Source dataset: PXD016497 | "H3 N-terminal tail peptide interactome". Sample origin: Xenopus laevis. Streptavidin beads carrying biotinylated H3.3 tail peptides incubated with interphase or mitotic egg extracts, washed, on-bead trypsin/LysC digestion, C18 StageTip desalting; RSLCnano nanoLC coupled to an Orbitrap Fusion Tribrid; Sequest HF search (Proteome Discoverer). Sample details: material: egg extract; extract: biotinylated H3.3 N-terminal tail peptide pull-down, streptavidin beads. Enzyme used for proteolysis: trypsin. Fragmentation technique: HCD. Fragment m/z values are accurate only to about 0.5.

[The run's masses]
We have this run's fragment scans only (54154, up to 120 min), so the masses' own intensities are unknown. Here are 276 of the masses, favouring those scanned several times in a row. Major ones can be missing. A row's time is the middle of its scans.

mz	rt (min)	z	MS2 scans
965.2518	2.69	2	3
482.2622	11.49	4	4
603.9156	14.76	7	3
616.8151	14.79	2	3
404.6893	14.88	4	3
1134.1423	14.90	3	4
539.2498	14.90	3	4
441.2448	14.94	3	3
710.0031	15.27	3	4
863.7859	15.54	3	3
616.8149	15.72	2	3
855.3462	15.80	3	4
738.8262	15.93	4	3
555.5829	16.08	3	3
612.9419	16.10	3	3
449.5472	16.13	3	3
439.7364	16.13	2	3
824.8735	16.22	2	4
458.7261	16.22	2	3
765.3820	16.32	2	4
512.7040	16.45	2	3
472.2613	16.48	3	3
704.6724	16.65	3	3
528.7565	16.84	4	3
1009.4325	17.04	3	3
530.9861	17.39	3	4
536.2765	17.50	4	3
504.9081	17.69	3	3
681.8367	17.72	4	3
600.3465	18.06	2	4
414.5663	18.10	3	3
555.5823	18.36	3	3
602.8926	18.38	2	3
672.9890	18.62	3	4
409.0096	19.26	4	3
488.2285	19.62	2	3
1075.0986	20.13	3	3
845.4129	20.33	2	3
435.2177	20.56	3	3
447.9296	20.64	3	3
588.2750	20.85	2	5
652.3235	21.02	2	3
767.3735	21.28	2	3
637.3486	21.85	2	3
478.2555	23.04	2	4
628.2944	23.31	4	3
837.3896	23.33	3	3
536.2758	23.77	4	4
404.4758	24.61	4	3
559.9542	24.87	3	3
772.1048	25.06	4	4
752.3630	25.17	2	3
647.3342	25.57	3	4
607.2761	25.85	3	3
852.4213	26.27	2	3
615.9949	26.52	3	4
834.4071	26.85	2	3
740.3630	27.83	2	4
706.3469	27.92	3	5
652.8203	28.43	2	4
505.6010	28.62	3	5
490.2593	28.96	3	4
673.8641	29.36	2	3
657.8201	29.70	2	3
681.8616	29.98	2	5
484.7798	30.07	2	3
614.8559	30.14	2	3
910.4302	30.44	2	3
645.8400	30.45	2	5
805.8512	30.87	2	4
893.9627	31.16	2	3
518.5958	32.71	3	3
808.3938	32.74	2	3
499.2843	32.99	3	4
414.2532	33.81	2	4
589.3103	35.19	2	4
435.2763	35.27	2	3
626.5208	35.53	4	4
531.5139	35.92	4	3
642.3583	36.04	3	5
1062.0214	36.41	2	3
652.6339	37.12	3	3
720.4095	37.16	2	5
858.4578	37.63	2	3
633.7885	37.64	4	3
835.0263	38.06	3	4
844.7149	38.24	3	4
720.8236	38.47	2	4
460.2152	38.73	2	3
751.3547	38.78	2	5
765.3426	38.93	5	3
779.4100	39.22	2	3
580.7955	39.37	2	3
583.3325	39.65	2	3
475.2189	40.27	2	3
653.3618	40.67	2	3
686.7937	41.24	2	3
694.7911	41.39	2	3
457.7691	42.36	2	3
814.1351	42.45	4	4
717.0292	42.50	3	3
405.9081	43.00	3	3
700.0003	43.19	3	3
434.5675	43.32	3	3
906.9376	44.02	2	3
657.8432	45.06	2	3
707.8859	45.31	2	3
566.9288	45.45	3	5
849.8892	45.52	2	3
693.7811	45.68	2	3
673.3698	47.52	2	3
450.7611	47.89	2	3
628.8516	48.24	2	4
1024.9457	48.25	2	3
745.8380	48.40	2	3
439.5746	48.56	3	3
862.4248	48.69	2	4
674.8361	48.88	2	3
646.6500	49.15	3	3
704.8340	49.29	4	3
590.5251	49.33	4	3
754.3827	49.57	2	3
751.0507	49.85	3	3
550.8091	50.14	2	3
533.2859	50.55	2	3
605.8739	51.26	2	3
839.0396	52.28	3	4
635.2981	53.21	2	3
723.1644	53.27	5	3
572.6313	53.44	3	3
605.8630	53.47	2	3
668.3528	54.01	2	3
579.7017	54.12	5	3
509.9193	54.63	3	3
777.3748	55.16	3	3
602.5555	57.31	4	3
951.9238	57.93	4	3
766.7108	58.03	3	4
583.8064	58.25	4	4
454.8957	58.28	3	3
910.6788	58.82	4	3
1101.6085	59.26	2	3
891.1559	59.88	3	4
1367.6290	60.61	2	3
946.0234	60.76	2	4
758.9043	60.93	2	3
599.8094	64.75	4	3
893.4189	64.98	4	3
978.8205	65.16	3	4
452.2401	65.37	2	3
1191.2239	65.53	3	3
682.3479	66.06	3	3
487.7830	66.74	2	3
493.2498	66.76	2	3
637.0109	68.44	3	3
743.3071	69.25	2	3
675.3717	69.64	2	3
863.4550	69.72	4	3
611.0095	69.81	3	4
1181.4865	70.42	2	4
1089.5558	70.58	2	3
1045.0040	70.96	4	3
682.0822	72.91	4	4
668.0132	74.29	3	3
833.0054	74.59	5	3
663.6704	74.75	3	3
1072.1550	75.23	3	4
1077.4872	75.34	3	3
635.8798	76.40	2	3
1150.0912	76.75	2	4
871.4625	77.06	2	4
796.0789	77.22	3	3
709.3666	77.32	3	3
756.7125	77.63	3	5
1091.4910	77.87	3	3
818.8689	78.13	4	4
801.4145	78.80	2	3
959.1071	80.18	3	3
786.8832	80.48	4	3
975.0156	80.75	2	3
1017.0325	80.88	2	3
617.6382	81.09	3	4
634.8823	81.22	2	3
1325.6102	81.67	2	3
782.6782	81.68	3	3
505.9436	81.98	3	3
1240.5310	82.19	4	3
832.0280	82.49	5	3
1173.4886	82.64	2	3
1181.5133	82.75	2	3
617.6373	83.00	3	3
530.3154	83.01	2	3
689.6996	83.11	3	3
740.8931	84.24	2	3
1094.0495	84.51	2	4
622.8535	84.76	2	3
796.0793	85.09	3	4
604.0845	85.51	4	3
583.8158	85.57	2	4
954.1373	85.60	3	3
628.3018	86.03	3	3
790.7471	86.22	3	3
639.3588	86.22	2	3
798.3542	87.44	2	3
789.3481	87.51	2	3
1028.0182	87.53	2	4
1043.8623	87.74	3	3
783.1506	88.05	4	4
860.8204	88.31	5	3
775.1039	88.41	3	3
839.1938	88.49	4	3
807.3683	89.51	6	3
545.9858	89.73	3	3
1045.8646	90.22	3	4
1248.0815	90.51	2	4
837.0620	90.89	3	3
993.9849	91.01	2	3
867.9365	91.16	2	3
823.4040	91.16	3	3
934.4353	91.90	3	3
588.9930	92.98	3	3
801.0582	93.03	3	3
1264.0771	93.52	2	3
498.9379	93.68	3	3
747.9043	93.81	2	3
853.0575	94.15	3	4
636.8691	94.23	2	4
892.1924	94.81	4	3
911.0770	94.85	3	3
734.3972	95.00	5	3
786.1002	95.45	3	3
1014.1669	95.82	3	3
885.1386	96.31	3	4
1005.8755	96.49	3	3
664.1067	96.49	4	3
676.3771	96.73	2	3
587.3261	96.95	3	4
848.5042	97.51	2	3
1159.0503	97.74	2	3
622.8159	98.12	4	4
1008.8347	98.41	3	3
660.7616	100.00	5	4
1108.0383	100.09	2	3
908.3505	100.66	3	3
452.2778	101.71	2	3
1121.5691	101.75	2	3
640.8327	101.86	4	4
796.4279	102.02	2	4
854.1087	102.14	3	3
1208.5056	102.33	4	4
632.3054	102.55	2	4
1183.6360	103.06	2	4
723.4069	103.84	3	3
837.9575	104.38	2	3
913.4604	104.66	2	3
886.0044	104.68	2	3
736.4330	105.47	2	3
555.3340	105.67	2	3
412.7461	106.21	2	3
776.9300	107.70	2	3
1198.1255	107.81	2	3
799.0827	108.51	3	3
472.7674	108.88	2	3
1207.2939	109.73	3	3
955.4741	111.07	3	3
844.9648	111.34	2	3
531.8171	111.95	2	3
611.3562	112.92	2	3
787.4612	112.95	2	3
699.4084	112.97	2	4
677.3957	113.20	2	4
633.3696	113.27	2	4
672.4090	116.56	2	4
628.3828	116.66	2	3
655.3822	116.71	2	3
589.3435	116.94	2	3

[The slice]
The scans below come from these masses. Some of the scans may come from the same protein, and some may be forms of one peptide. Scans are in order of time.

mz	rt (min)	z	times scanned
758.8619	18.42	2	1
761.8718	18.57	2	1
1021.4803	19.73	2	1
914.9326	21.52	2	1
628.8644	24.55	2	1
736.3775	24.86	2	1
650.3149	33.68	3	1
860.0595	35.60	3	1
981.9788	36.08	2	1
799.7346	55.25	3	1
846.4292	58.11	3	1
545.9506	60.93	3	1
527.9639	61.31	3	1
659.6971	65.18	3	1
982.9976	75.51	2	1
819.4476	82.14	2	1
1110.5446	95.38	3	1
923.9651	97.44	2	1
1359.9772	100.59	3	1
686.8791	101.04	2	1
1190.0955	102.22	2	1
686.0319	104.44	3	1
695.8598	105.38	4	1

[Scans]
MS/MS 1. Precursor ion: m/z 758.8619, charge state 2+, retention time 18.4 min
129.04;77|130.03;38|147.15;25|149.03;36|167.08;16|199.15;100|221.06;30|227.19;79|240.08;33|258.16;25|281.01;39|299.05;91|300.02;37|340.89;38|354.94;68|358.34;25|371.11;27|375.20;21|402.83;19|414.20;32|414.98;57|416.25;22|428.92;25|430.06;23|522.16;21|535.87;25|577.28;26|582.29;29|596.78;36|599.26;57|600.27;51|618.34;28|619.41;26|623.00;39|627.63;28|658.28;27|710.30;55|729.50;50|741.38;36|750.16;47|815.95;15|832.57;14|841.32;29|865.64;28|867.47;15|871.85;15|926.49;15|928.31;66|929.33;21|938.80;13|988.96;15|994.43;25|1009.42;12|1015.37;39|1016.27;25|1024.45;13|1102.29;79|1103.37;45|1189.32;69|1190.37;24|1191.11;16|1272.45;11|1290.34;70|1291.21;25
Putative peptide: LLTSSSSMSTSNSSK, almost certain
Annotation:
| m/z | ion |
|---|---|
| 147.15 | y1 |
| 522.16 | y5 |
| 623.00 | y6 |
| 710.30 | y7 |
| 841.32 | y8 |
| 928.31 | y9 |
| 1015.37 | y10 |
| 1102.29 | y11 |
| 1189.32 | y12 |
| 1290.34 | y13 |
| 227.19 | b2 |
| 414.98 | b4 |
| 129.04 | y1-H2O |
| 1272.45 | y13-H2O |
| 658.28 | b7-H2O |
| 199.15 | a2 |
| 929.33 | y9 13C |
| 1016.27 | y10 13C |
| 1103.37 | y11 13C |
| 1190.37 | y12 13C |
| 1291.21 | y13 13C |

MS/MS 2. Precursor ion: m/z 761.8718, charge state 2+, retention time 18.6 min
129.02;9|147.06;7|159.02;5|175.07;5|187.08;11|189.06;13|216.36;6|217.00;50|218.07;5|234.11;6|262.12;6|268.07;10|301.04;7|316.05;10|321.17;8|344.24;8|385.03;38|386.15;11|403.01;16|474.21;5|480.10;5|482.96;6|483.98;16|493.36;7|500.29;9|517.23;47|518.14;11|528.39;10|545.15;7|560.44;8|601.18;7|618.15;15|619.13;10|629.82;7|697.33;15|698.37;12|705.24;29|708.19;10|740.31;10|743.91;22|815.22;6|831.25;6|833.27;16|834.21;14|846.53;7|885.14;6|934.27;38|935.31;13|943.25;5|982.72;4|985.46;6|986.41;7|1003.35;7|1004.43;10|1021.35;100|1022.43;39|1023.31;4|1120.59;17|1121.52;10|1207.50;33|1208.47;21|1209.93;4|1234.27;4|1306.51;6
Putative peptide: SEVSVSTQSTPASSR, almost certain
Annotation:
| m/z | ion |
|---|---|
| 175.07 | y1 |
| 262.12 | y2 |
| 517.23 | y5 |
| 618.15 | y6 |
| 705.24 | y7 |
| 833.27 | y8 |
| 934.27 | y9 |
| 1021.35 | y10 |
| 1120.59 | y11 |
| 1207.50 | y12 |
| 1306.51 | y13 |
| 217.00 | b2 |
| 316.05 | b3 |
| 403.01 | b4 |
| 601.18 | y6-NH3 |
| 815.22 | y8-H2O |
| 1003.35 | y10-H2O |
| 1004.43 | y10-NH3 |
| 385.03 | b4-H2O |
| 483.98 | b5-H2O |
| 189.06 | a2 |
| 474.21 | a5 |
| 386.15 | b4-H2O 13C |
| 518.14 | y5 13C |
| 935.31 | y9 13C |
| 1022.43 | y10 13C |
| 1121.52 | y11 13C |
| 1208.47 | y12 13C |

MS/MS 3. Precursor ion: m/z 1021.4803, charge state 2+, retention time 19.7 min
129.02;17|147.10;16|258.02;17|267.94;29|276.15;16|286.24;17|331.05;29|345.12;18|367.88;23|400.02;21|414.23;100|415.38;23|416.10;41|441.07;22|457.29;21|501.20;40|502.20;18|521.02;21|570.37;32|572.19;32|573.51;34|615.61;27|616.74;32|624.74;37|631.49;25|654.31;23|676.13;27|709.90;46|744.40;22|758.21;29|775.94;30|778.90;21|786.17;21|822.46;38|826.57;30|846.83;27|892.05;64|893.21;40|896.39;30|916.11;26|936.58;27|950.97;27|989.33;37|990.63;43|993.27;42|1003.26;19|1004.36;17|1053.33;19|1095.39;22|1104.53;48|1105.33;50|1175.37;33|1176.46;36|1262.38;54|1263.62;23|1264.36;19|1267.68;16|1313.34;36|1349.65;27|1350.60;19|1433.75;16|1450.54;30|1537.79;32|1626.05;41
Putative peptide: ASATSSSTSSAN(deam)GSSSVASPAVK, highly likely
Annotation:
| m/z | ion |
|---|---|
| 147.10 | y1 |
| 414.23 | y4 |
| 501.20 | y5 |
| 572.19 | y6 |
| 758.21 | y8 |
| 989.33 | y11 |
| 1104.53 | y12 |
| 1175.37 | y13 |
| 1262.38 | y14 |
| 1349.65 | y15 |
| 1450.54 | y16 |
| 1537.79 | y17 |
| 331.05 | b4 |
| 1053.33 | b12 |
| 129.02 | y1-H2O |
| 654.31 | y7-NH3 |
| 400.02 | b5-H2O |
| 415.38 | y4 13C |
| 502.20 | y5 13C |
| 1350.60 | y15 13C |

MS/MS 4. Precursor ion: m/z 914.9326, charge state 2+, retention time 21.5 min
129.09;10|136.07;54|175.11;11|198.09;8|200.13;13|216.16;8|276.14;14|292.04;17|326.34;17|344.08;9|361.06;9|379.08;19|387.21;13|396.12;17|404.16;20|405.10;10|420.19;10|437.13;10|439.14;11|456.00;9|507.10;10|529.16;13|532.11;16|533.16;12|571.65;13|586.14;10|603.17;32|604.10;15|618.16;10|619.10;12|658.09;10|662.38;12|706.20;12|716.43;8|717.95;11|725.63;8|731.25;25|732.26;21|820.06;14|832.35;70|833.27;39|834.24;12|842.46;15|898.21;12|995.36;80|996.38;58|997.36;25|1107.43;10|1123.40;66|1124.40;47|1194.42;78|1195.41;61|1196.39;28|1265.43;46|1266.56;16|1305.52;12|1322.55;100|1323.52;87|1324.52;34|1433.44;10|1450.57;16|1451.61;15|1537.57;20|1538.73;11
Putative peptide: AGYSQGAAQYTQAQQTR, almost certain
Annotation:
| m/z | ion |
|---|---|
| 175.11 | y1 |
| 276.14 | y2 |
| 404.16 | y3 |
| 532.11 | y4 |
| 603.17 | y5 |
| 731.25 | y6 |
| 832.35 | y7 |
| 995.36 | y8 |
| 1123.40 | y9 |
| 1194.42 | y10 |
| 1265.43 | y11 |
| 1322.55 | y12 |
| 1450.57 | y13 |
| 1537.57 | y14 |
| 129.09 | b2 |
| 292.04 | b3 |
| 379.08 | b4 |
| 507.10 | b5 |
| 706.20 | b8 |
| 997.36 | b10 |
| 586.14 | y5-NH3 |
| 1305.52 | y12-NH3 |
| 361.06 | b4-H2O |
| 618.16 | b7-NH3 |
| 136.07 | Imm-Y |
| 604.10 | y5 13C |
| 833.27 | y7 13C |
| 996.38 | y8 13C |
| 1124.40 | y9 13C |
| 1195.41 | y10 13C |
| 1266.56 | y11 13C |
| 1323.52 | y12 13C |
| 1451.61 | y13 13C |
| 1538.73 | y14 13C |

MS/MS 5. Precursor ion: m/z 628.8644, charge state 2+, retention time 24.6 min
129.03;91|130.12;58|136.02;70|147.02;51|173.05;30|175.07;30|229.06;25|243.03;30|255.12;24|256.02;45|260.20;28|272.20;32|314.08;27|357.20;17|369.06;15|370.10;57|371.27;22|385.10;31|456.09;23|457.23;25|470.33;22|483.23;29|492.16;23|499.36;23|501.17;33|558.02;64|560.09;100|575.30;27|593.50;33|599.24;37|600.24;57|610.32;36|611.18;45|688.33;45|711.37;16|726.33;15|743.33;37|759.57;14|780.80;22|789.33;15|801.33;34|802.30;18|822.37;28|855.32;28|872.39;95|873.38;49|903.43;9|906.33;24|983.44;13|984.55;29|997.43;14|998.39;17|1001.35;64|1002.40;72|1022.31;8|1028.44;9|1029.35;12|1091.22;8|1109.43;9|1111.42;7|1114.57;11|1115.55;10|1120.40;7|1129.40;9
Putative peptide: AAIEALNGKEIK, almost certain
Annotation:
| m/z | ion |
|---|---|
| 147.02 | y1 |
| 260.20 | y2 |
| 688.33 | y6 |
| 801.33 | y7 |
| 872.39 | y8 |
| 1001.35 | y9 |
| 501.17 | y9(2+) |
| 1114.57 | y10 |
| 558.02 | y10(2+) |
| 593.50 | y11(2+) |
| 256.02 | b3 |
| 385.10 | b4 |
| 456.09 | b5 |
| 997.43 | b10 |
| 129.03 | y1-H2O |
| 243.03 | y2-NH3 |
| 983.44 | y9-H2O |
| 357.20 | a4 |
| 802.30 | y7 13C |
| 873.38 | y8 13C |

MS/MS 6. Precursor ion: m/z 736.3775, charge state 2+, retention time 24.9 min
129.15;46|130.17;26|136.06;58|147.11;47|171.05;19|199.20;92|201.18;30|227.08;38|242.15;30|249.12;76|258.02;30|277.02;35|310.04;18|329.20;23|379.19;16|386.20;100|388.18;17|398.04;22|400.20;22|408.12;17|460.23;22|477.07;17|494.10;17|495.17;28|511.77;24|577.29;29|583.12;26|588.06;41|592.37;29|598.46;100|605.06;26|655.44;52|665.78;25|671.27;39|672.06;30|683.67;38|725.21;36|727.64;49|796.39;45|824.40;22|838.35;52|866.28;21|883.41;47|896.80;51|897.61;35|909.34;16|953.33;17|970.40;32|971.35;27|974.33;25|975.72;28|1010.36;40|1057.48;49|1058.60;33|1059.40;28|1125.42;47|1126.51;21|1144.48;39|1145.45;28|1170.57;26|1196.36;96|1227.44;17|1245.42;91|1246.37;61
Putative peptide: LLTSSSSLSTSSSSK, almost certain
Annotation:
| m/z | ion |
|---|---|
| 147.11 | y1 |
| 408.12 | y4 |
| 495.17 | y5 |
| 796.39 | y8 |
| 883.41 | y9 |
| 970.40 | y10 |
| 1057.48 | y11 |
| 1144.48 | y12 |
| 1245.42 | y13 |
| 227.08 | b2 |
| 129.15 | y1-H2O |
| 953.33 | y10-NH3 |
| 199.20 | a2 |
| 727.64 | parent-H2O(2+) |
| 1058.60 | y11 13C |
| 1145.45 | y12 13C |
| 1246.37 | y13 13C |

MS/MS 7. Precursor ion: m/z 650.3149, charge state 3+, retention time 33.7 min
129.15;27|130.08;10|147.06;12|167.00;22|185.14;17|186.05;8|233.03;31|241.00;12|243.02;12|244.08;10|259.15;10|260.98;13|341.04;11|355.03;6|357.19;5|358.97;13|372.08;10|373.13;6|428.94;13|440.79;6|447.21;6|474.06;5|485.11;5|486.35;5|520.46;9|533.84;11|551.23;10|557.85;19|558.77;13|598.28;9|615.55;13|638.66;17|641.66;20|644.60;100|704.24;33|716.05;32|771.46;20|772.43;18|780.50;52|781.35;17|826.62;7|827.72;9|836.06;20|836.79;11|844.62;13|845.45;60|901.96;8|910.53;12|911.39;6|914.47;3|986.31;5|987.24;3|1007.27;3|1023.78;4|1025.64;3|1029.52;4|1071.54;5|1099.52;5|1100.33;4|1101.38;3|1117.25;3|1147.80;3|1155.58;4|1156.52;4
Putative peptide: EMEEEAERLKGLSGQDK, almost certain
Annotation:
| m/z | ion |
|---|---|
| 147.06 | y1 |
| 447.21 | y4 |
| 704.24 | y7 |
| 551.23 | y10(2+) |
| 716.05 | y13(2+) |
| 910.53 | y16(2+) |
| 260.98 | b2 |
| 844.62 | b15(2+) |
| 129.15 | y1-H2O |
| 243.02 | b2-H2O |
| 986.31 | b8-H2O |
| 1099.52 | b9-H2O |
| 233.03 | a2 |
| 372.08 | b3-H2O or y3-H2O |
| 771.46 | b14-H2O(2+) or y14-H2O(2+) |
| 780.50 | y14(2+) or b14(2+) |
| 644.60 | parent-H2O(3+) |
| 987.24 | b8-H2O 13C |
| 1100.33 | b9-H2O 13C |

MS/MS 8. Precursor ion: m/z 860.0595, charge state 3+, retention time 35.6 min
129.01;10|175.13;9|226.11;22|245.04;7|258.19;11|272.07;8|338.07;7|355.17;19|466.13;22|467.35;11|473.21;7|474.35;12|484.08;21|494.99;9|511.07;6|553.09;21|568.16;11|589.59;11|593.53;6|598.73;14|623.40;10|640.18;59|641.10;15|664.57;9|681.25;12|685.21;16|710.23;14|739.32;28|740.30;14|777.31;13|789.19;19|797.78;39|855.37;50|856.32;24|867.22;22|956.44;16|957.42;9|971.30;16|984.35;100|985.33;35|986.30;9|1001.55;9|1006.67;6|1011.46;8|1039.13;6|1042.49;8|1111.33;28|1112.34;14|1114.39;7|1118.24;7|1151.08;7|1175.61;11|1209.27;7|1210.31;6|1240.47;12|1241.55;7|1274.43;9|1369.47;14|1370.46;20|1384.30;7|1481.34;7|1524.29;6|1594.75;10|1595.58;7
Putative peptide: VEGRNEAVEPQEEDEQVSSGFSR, almost certain
Annotation:
| m/z | ion |
|---|---|
| 175.13 | y1 |
| 466.13 | y4 |
| 553.09 | y5 |
| 640.18 | y6 |
| 739.32 | y7 |
| 867.22 | y8 |
| 1111.33 | y10 |
| 1240.47 | y11 |
| 1369.47 | y12 |
| 797.78 | y14(2+) |
| 1175.61 | y21(2+) |
| 855.37 | b8 |
| 984.35 | b9 |
| 245.04 | y2-NH3 |
| 685.21 | b6 or y12(2+) |
| 789.19 | y14-NH3(2+) or y14-H2O(2+) |
| 641.10 | y6 13C |
| 740.30 | y7 13C |
| 985.33 | b9 13C |
| 1112.34 | y10 13C |
| 1241.55 | y11 13C |

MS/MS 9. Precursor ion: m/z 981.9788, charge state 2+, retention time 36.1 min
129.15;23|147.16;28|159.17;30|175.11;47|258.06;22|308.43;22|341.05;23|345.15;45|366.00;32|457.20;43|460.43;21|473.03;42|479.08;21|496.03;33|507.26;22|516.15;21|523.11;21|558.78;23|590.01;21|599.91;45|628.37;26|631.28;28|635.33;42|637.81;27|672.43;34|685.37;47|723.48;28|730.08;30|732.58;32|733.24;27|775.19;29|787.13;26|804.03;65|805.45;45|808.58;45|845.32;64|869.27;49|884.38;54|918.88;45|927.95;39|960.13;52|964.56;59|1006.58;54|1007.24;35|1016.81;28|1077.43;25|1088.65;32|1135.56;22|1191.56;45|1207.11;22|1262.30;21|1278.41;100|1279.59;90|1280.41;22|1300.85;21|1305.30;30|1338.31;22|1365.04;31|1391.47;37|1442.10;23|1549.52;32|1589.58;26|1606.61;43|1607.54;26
Putative peptide: VASVGSAISNASNASNATGER, almost certain
Annotation:
| m/z | ion |
|---|---|
| 175.11 | y1 |
| 805.45 | y8 |
| 1006.58 | y10 |
| 1077.43 | y11 |
| 1191.56 | y12 |
| 1278.41 | y13 |
| 1391.47 | y14 |
| 1549.52 | y16 |
| 1606.61 | y17 |
| 804.03 | y17(2+) |
| 258.06 | b3 |
| 685.37 | b8 |
| 516.15 | y5-NH3 |
| 1589.58 | y17-NH3 |
| 1279.59 | y13 13C |
| 1607.54 | y17 13C |

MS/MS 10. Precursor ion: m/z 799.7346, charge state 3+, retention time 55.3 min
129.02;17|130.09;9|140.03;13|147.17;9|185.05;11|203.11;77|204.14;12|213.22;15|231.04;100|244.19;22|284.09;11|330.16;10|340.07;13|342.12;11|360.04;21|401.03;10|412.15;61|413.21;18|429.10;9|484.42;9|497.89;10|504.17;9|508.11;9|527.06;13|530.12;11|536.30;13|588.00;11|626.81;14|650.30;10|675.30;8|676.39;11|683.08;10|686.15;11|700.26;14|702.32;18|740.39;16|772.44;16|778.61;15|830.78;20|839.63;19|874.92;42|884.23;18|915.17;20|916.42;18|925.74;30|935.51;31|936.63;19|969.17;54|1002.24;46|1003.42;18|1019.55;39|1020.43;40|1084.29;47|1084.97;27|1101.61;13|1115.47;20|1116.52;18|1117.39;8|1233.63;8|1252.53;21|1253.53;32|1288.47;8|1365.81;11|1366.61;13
Putative peptide: TEETSTAQALIHLSGSASSNPPAK, almost certain
Annotation:
| m/z | ion |
|---|---|
| 147.17 | y1 |
| 412.15 | y4 |
| 700.26 | y7 |
| 1002.24 | y11 |
| 1115.47 | y12 |
| 1252.53 | y13 |
| 626.81 | y13(2+) |
| 740.39 | y15(2+) |
| 839.63 | y17(2+) |
| 874.92 | y18(2+) |
| 925.74 | y19(2+) |
| 969.17 | y20(2+) |
| 1019.55 | y21(2+) |
| 1084.29 | y22(2+) |
| 231.04 | b2 |
| 360.04 | b3 |
| 129.02 | y1-H2O |
| 675.30 | y14-NH3(2+) |
| 916.42 | y19-H2O(2+) |
| 530.12 | b5-H2O |
| 203.11 | a2 |
| 413.21 | y4 13C |
| 1003.42 | y11 13C |
| 1116.52 | y12 13C |

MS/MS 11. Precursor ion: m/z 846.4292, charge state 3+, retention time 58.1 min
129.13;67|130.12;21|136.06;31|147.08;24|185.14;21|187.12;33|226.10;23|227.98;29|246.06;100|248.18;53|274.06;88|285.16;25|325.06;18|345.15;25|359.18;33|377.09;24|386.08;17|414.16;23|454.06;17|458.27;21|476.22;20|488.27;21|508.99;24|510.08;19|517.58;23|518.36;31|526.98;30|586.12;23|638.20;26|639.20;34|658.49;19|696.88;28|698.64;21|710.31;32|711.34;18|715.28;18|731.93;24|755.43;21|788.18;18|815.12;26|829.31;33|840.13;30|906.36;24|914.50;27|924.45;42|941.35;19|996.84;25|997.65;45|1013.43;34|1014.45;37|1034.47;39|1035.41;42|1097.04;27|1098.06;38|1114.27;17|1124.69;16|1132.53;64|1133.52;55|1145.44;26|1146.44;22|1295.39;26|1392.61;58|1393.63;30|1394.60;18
Putative peptide: SWASLFHTSKPSSSPQVAYVETK, almost certain
Annotation:
| m/z | ion |
|---|---|
| 147.08 | y1 |
| 248.18 | y2 |
| 377.09 | y3 |
| 476.22 | y4 |
| 639.20 | y5 |
| 710.31 | y6 |
| 1034.47 | y9 |
| 1392.61 | y13 |
| 696.88 | y13(2+) |
| 996.84 | y18(2+) |
| 1097.04 | y20(2+) |
| 731.93 | y20(3+) |
| 1132.53 | y21(2+) |
| 755.43 | y21(3+) |
| 274.06 | b2 |
| 345.15 | b3 |
| 829.31 | b7 |
| 129.13 | y1-H2O |
| 458.27 | y4-H2O |
| 414.16 | b4-H2O |
| 246.06 | a2 |
| 914.50 | b17(2+) or y17-H2O(2+) |
| 941.35 | b18-NH3(2+) or b18-H2O(2+) |
| 1145.44 | b10 or b21(2+) |
| 136.06 | Imm-Y |
| 711.34 | y6 13C |
| 1393.63 | y13 13C |

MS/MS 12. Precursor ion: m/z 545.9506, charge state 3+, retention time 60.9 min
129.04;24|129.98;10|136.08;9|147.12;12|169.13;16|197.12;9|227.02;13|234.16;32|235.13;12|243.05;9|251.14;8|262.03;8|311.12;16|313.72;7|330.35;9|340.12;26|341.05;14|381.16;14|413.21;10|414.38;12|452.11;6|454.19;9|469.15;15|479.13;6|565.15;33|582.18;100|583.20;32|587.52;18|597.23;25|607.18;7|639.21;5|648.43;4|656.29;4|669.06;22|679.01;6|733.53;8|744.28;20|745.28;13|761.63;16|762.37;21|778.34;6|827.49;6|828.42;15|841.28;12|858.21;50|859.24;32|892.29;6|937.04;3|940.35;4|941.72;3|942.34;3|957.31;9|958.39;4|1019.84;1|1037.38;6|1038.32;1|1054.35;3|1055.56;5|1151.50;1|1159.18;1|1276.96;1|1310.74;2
Putative peptide: KNPEIPVNFSEFSK, almost certain
Annotation:
| m/z | ion |
|---|---|
| 147.12 | y1 |
| 234.16 | y2 |
| 381.16 | y3 |
| 597.23 | y5 |
| 744.28 | y6 |
| 858.21 | y7 |
| 957.31 | y8 |
| 479.13 | y8(2+) |
| 1054.35 | y9 |
| 243.05 | b2 |
| 340.12 | b3 |
| 469.15 | b4 |
| 582.18 | b5 |
| 778.34 | b7 |
| 892.29 | b8 |
| 129.04 | y1-H2O |
| 841.28 | y7-NH3 |
| 940.35 | y8-NH3 |
| 1037.38 | y9-NH3 |
| 452.11 | b4-NH3 |
| 565.15 | b5-NH3 |
| 583.20 | b5 13C |
| 859.24 | y7 13C |
| 958.39 | y8 13C |
| 1038.32 | y9-NH3 13C |

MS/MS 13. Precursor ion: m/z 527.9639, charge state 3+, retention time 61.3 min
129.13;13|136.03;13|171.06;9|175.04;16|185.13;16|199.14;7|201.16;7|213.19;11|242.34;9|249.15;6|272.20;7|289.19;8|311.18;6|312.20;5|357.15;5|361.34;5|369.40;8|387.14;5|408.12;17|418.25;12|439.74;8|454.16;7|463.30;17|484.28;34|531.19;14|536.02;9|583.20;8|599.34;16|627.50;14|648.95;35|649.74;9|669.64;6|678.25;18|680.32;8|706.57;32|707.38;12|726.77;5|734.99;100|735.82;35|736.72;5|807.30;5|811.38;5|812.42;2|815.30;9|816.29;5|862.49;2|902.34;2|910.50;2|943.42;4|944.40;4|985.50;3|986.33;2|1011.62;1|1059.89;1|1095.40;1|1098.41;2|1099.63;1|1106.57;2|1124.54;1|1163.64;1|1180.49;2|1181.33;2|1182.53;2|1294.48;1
Putative peptide: IGDVTERMPVPVIR, almost certain
Annotation:
| m/z | ion |
|---|---|
| 175.04 | y1 |
| 387.14 | y3 |
| 484.28 | y4 |
| 583.20 | y5 |
| 680.32 | y6 |
| 811.38 | y7 |
| 599.34 | y10(2+) |
| 648.95 | y11(2+) |
| 706.57 | y12(2+) |
| 734.99 | y13(2+) |
| 171.06 | b2 |
| 902.34 | b8 |
| 1098.41 | b10 |
| 357.15 | a4 |
| 812.42 | y7 13C |

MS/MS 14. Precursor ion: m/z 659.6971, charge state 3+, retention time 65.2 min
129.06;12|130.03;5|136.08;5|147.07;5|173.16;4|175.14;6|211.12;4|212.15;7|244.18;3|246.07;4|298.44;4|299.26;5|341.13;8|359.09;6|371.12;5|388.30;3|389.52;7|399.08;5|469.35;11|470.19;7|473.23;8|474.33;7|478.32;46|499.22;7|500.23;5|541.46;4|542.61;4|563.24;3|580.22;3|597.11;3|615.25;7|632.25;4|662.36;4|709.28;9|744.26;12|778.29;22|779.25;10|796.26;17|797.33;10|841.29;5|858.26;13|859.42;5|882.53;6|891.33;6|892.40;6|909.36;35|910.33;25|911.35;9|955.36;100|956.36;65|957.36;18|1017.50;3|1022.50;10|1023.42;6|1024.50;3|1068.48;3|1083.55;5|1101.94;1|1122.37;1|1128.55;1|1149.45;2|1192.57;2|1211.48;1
Putative peptide: KPDSAPLSLIPNEQQLAR, almost certain
Annotation:
| m/z | ion |
|---|---|
| 175.14 | y1 |
| 246.07 | y2 |
| 359.09 | y3 |
| 244.18 | y4(2+) |
| 615.25 | y5 |
| 744.26 | y6 |
| 858.26 | y7 |
| 955.36 | y8 |
| 478.32 | y8(2+) |
| 1068.48 | y9 |
| 499.22 | b5 |
| 709.28 | b7 |
| 796.26 | b8 |
| 909.36 | b9 |
| 1022.50 | b10 |
| 841.29 | y7-NH3 |
| 778.29 | b8-H2O |
| 892.40 | b9-NH3 |
| 797.33 | b8 13C |
| 859.42 | y7 13C |
| 910.33 | b9 13C |
| 956.36 | y8 13C |
| 1023.42 | b10 13C |

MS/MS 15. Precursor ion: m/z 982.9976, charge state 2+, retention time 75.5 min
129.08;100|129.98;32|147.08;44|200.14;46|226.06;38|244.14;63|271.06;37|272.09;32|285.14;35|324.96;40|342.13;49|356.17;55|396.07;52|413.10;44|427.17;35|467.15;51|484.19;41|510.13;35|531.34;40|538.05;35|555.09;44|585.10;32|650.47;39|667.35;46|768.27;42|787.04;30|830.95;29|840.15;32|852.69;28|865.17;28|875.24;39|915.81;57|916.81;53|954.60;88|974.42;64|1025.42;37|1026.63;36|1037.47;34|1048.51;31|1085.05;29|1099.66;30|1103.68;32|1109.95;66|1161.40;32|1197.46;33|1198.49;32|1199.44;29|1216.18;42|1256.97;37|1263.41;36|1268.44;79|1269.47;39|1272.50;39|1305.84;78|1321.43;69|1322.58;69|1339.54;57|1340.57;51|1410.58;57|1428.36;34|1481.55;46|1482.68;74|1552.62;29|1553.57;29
Putative peptide: QAAAAAAAAATAAWTGTNFTK, almost certain
Annotation:
| m/z | ion |
|---|---|
| 147.08 | y1 |
| 667.35 | y6 |
| 954.60 | y8 |
| 1025.42 | y9 |
| 1197.46 | y11 |
| 1268.44 | y12 |
| 1339.54 | y13 |
| 1410.58 | y14 |
| 1481.55 | y15 |
| 1552.62 | y16 |
| 200.14 | b2 |
| 271.06 | b3 |
| 342.13 | b4 |
| 413.10 | b5 |
| 484.19 | b6 |
| 555.09 | b7 |
| 129.08 | y1-H2O |
| 396.07 | b5-NH3 |
| 467.15 | b6-NH3 |
| 768.27 | y7 or b10 |
| 1269.47 | y12 13C |
| 1340.57 | y13 13C |
| 1553.57 | y16 13C |

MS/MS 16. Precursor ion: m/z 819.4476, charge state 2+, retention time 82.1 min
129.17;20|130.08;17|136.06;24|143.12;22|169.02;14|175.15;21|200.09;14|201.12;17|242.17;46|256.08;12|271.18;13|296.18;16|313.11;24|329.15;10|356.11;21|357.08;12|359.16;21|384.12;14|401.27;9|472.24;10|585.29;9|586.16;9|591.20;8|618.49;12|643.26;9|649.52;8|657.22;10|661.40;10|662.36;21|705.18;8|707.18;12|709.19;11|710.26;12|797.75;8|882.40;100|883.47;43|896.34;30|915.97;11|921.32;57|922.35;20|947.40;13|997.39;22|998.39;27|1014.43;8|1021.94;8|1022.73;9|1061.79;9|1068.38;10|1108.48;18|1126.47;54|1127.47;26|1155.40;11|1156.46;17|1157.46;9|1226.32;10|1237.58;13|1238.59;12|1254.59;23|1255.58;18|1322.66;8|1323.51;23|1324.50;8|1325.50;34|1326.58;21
Putative peptide: GIAAAQEDPEALALLR, almost certain
Annotation:
| m/z | ion |
|---|---|
| 175.15 | y1 |
| 401.27 | y3 |
| 472.24 | y4 |
| 585.29 | y5 |
| 882.40 | y8 |
| 997.39 | y9 |
| 1126.47 | y10 |
| 1254.59 | y11 |
| 1325.50 | y12 |
| 242.17 | b3 |
| 313.11 | b4 |
| 384.12 | b5 |
| 1237.58 | b13 |
| 271.18 | y2-NH3 |
| 1108.48 | y10-H2O |
| 143.12 | a2 |
| 356.11 | a5 |
| 883.47 | y8 13C |
| 1127.47 | y10 13C |
| 1238.59 | b13 13C |
| 1255.58 | y11 13C |
| 1326.58 | y12 13C |

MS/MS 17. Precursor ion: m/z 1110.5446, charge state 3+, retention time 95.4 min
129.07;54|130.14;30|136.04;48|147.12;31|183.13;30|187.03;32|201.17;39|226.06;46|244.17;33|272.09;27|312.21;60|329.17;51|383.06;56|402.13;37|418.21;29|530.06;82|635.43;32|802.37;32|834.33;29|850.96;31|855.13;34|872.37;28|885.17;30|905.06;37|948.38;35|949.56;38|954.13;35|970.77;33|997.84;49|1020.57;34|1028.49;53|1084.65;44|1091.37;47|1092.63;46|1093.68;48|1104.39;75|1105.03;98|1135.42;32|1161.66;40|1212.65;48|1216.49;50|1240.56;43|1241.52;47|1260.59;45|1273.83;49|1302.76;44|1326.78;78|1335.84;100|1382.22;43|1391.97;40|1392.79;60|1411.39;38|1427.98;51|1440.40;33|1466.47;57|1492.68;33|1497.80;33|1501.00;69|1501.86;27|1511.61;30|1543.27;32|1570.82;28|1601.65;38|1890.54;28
Putative peptide: QAEAFLNNQEYVLAHTEMPNNLEAAEAAIK, highly likely
Annotation:
| m/z | ion |
|---|---|
| 147.12 | y1 |
| 402.13 | y4 |
| 802.37 | y8 |
| 1240.56 | y12 |
| 1335.84 | y24(2+) |
| 329.17 | b3 |
| 129.07 | y1-H2O |
| 885.17 | y24-H2O(3+) or y24-NH3(3+) |
| 1501.00 | y27(2+) or y14 |
| 1601.65 | y15 or y29(2+) |
| 136.04 | Imm-Y |

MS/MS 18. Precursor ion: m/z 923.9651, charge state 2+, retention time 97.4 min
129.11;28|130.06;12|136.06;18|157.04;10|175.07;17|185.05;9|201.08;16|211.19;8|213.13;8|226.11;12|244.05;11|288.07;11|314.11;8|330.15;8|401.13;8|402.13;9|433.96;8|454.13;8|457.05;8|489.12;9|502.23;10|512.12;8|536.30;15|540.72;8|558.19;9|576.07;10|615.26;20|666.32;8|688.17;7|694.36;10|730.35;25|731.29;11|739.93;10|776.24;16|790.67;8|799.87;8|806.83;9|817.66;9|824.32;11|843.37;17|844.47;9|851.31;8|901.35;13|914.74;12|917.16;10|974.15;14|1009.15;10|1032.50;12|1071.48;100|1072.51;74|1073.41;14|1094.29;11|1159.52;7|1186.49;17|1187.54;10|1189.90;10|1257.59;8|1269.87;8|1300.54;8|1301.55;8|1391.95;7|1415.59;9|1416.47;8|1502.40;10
Putative peptide: LSSGSDNDPMIDLTLIR, almost certain
Annotation:
| m/z | ion |
|---|---|
| 175.07 | y1 |
| 401.13 | y3 |
| 502.23 | y4 |
| 615.26 | y5 |
| 730.35 | y6 |
| 843.37 | y7 |
| 1071.48 | y9 |
| 536.30 | y9(2+) |
| 1186.49 | y10 |
| 1300.54 | y11 |
| 1415.59 | y12 |
| 824.32 | y15(2+) |
| 201.08 | b2 |
| 776.24 | b8 |
| 157.04 | y1-H2O |
| 288.07 | b3 or y2 |
| 914.74 | parent-H2O(2+) |
| 731.29 | y6 13C |
| 844.47 | y7 13C |
| 1072.51 | y9 13C |
| 1187.54 | y10 13C |
| 1301.55 | y11 13C |
| 1416.47 | y12 13C |

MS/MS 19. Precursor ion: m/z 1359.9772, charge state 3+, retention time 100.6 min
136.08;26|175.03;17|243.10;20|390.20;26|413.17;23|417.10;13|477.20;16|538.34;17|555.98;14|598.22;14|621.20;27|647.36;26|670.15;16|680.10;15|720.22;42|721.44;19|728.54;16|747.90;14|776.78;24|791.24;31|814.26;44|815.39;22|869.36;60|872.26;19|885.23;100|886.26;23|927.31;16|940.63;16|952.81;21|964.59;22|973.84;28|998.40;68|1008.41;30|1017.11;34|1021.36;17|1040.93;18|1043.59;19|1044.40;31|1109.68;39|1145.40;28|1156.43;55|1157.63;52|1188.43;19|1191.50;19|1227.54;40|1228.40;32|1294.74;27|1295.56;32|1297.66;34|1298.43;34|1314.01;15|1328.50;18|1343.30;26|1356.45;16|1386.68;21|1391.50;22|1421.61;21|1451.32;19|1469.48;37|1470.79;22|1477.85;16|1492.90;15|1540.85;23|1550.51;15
Putative peptide: YRSELAGYGNLASGYSGQASALASYANQASALASSYSSQR, highly likely
Annotation:
| m/z | ion |
|---|---|
| 175.03 | y1 |
| 390.20 | y3 |
| 477.20 | y4 |
| 814.26 | y7 |
| 885.23 | y8 |
| 998.40 | y9 |
| 1156.43 | y11 |
| 1227.54 | y12 |
| 1469.48 | y14 |
| 720.22 | b6 |
| 1295.56 | b12 |
| 973.84 | b19(2+) |
| 1017.11 | b20(2+) |
| 1188.43 | b24(2+) |
| 1540.85 | b31(2+) |
| 1421.61 | b14-H2O |
| 1043.59 | b21-H2O(2+) |
| 621.20 | a5 |
| 1008.41 | b20-NH3(2+) or b20-H2O(2+) |
| 815.39 | y7 13C |
| 886.26 | y8 13C |
| 1228.40 | y12 13C |

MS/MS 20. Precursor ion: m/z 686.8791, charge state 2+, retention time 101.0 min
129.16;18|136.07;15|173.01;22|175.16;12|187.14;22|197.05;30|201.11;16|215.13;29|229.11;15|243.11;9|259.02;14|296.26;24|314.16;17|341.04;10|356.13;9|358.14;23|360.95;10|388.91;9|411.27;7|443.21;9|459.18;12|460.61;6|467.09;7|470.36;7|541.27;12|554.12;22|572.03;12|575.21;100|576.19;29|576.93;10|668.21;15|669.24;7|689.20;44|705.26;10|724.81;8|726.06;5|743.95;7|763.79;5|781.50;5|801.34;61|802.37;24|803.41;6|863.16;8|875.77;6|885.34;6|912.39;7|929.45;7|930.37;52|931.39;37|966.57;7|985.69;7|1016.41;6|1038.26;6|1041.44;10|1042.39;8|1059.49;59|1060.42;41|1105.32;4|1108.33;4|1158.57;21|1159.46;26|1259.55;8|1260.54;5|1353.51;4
Putative peptide: LTVEEILPCLSR, almost certain
Annotation:
| m/z | ion |
|---|---|
| 175.16 | y1 |
| 575.21 | y5 |
| 801.34 | y7 |
| 930.37 | y8 |
| 1059.49 | y9 |
| 1158.57 | y10 |
| 1259.55 | y11 |
| 215.13 | b2 |
| 314.16 | b3 |
| 443.21 | b4 |
| 358.14 | y3-NH3 |
| 912.39 | y8-H2O |
| 1041.44 | y9-H2O |
| 197.05 | b2-H2O |
| 296.26 | b3-H2O |
| 554.12 | b5-H2O |
| 187.14 | a2 |
| 576.19 | y5 13C |
| 802.37 | y7 13C |
| 931.39 | y8 13C |
| 1042.39 | y9-H2O 13C |
| 1060.42 | y9 13C |
| 1260.54 | y11 13C |

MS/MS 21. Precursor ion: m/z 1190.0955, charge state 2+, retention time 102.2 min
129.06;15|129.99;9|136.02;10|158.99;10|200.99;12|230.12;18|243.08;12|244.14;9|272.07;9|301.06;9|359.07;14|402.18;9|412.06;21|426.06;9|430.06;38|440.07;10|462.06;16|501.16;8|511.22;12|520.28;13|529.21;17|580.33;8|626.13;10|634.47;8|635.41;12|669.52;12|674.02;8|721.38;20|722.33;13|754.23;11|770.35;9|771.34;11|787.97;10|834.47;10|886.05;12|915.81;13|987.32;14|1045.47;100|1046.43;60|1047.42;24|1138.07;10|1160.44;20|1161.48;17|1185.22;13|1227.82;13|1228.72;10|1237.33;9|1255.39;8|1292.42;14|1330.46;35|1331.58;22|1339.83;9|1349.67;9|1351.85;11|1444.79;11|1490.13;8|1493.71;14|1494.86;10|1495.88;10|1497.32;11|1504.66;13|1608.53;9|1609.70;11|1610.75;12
Putative peptide: SAAAEVNQDYGLDPNISNFIIK, almost certain
Annotation:
| m/z | ion |
|---|---|
| 520.28 | y4 |
| 634.47 | y5 |
| 721.38 | y6 |
| 834.47 | y7 |
| 1045.47 | y9 |
| 1160.44 | y10 |
| 1330.46 | y12 |
| 1493.71 | y13 |
| 1608.53 | y14 |
| 158.99 | b2 |
| 230.12 | b3 |
| 301.06 | b4 |
| 430.06 | b5 |
| 529.21 | b6 |
| 771.34 | b8 |
| 886.05 | b9 |
| 129.06 | y1-H2O |
| 243.08 | y2-NH3 |
| 412.06 | b5-H2O |
| 511.22 | b6-H2O |
| 626.13 | b7-NH3 |
| 754.23 | b8-NH3 |
| 402.18 | a5 |
| 501.16 | a6 |
| 136.02 | Imm-Y |
| 1046.43 | y9 13C |
| 1161.48 | y10 13C |
| 1331.58 | y12 13C |
| 1494.86 | y13 13C |

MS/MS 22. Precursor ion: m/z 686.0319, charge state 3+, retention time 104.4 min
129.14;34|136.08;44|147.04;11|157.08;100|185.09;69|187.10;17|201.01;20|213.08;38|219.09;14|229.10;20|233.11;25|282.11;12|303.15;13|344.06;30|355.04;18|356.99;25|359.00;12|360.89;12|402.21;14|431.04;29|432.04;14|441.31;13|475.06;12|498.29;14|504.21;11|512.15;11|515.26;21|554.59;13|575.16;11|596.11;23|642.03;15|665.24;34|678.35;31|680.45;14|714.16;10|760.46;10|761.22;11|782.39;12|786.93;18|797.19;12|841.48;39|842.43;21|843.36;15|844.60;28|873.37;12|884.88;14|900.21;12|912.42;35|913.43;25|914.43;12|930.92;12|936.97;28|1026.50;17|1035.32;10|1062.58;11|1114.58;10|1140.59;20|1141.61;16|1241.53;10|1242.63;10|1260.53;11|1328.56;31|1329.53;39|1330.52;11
Putative peptide: ALSPDMLSTDIAYYLVRK, almost certain
Annotation:
| m/z | ion |
|---|---|
| 147.04 | y1 |
| 303.15 | y2 |
| 402.21 | y3 |
| 515.26 | y4 |
| 678.35 | y5 |
| 841.48 | y6 |
| 912.42 | y7 |
| 1140.59 | y9 |
| 1241.53 | y10 |
| 1328.56 | y11 |
| 665.24 | y11(2+) |
| 786.93 | y13(2+) |
| 844.60 | y14(2+) |
| 936.97 | y16(2+) |
| 185.09 | b2 |
| 498.29 | y4-NH3 |
| 157.08 | a2 |
| 136.08 | Imm-Y |
| 842.43 | y6 13C |
| 913.43 | y7 13C |
| 1141.61 | y9 13C |

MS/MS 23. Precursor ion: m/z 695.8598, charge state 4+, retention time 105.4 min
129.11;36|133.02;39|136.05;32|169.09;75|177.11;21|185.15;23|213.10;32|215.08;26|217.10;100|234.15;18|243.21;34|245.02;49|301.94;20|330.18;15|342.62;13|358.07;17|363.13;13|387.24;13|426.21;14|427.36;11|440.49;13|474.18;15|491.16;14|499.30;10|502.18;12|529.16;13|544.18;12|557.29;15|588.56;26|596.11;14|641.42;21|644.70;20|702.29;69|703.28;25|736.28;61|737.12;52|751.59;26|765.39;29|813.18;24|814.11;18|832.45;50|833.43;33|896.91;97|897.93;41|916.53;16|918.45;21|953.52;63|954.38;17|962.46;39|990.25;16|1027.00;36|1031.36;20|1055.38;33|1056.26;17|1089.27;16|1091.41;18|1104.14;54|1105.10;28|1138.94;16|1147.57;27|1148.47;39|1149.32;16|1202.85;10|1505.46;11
Putative peptide: LMIESPGFIEYIVDRTVDPNKESK, almost certain
Annotation:
| m/z | ion |
|---|---|
| 234.15 | y2 |
| 363.13 | y3 |
| 491.16 | y4 |
| 702.29 | y6 |
| 916.53 | y8 |
| 832.45 | y14(2+) |
| 896.91 | y15(2+) |
| 953.52 | y16(2+) |
| 1027.00 | y17(2+) |
| 1055.38 | y18(2+) |
| 1104.14 | y19(2+) |
| 1147.57 | y20(2+) |
| 245.02 | b2 |
| 358.07 | b3 |
| 129.11 | y1-H2O |
| 474.18 | y4-NH3 |
| 217.10 | a2 |
| 330.18 | a3 |
| 136.05 | Imm-Y |
| 703.28 | y6 13C |

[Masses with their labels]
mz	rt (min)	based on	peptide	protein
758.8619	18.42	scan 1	LLTSSSSMSTSNSSK	zfr
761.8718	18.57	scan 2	SEVSVSTQSTPASSR	sptbn1.L
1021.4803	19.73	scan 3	ASATSSSTSSAN(deam)GSSSVASPAVK	zfr
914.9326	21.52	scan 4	AGYSQGAAQYTQAQQTR	zfr
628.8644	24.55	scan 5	AAIEALNGKEIK	rbm14.L
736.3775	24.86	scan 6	LLTSSSSLSTSSSSK	a variant or close relative of zfr
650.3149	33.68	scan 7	EMEEEAERLKGLSGQDK	Pabpn1l-a (or a close relative)
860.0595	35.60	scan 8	VEGRNEAVEPQEEDEQVSSGFSR	aven.L
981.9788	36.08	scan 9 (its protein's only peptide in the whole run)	VASVGSAISNASNASNATGER	mib1.S (rests on one peptide)
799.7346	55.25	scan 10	TEETSTAQALIHLSGSASSNPPAK	usp10-b
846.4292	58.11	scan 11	SWASLFHTSKPSSSPQVAYVETK	usp10-b
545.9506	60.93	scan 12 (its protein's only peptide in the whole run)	KNPEIPVNFSEFSK	hmgb3.L (rests on one peptide)
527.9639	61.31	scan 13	IGDVTERMPVPVIR	Fumarate hydratase, mitochondrial (A0A8J1KT42)
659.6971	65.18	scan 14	KPDSAPLSLIPNEQQLAR	csn8
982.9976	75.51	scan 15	QAAAAAAAAATAAWTGTNFTK	zfr
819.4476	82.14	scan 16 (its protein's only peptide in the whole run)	GIAAAQEDPEALALLR	appl2.L (rests on one peptide)
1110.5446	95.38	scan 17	QAEAFLNNQEYVLAHTEMPNNLEAAEAAIK	sptbn1.L
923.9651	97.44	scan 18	LSSGSDNDPMIDLTLIR	trim28.L
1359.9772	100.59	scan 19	YRSELAGYGNLASGYSGQASALASYANQASALASSYSSQR	rbm14.L
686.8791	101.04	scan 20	LTVEEILPCLSR	LOC733268 protein (Q4V7H4)
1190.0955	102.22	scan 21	SAAAEVNQDYGLDPNISNFIIK	Fumarate hydratase, mitochondrial (A0A8J1KT42)
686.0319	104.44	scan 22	ALSPDMLSTDIAYYLVRK	asl.L
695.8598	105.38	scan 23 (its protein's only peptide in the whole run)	LMIESPGFIEYIVDRTVDPNKESK	26S proteasome non-ATPase regulatory subunit 5 (A0A974C5H0) (rests on one peptide)

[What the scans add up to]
- Scans 1, 3, 4, 6 and 15: 5 peptides of Zinc finger RNA-binding protein (zfr, Q6GPM1) or of its close relatives.
- Scans 2 and 17: 2 peptides of Spectrin beta chain (sptbn1.L, A0A8J1KM44). These scans cover residues 1214-1243 and 2342-2356 of its 2392 residues.
- Scans 5 and 19: 2 peptides of RNA-binding protein 14 (rbm14.L, Q32N78). These scans cover residues 132-143 and 251-290 of its 467 residues.
- Scans 10 and 11: 2 peptides of Ubiquitin carboxyl-terminal hydrolase 10-B (usp10-b, Q7ZXR7). These scans cover residues 324-370 of its 805 residues.
- Scans 13 and 21: 2 peptides of Fumarate hydratase, mitochondrial (LOC108705582, A0A8J1KT42). These scans cover residues 68-81 and 88-109 of its 497 residues.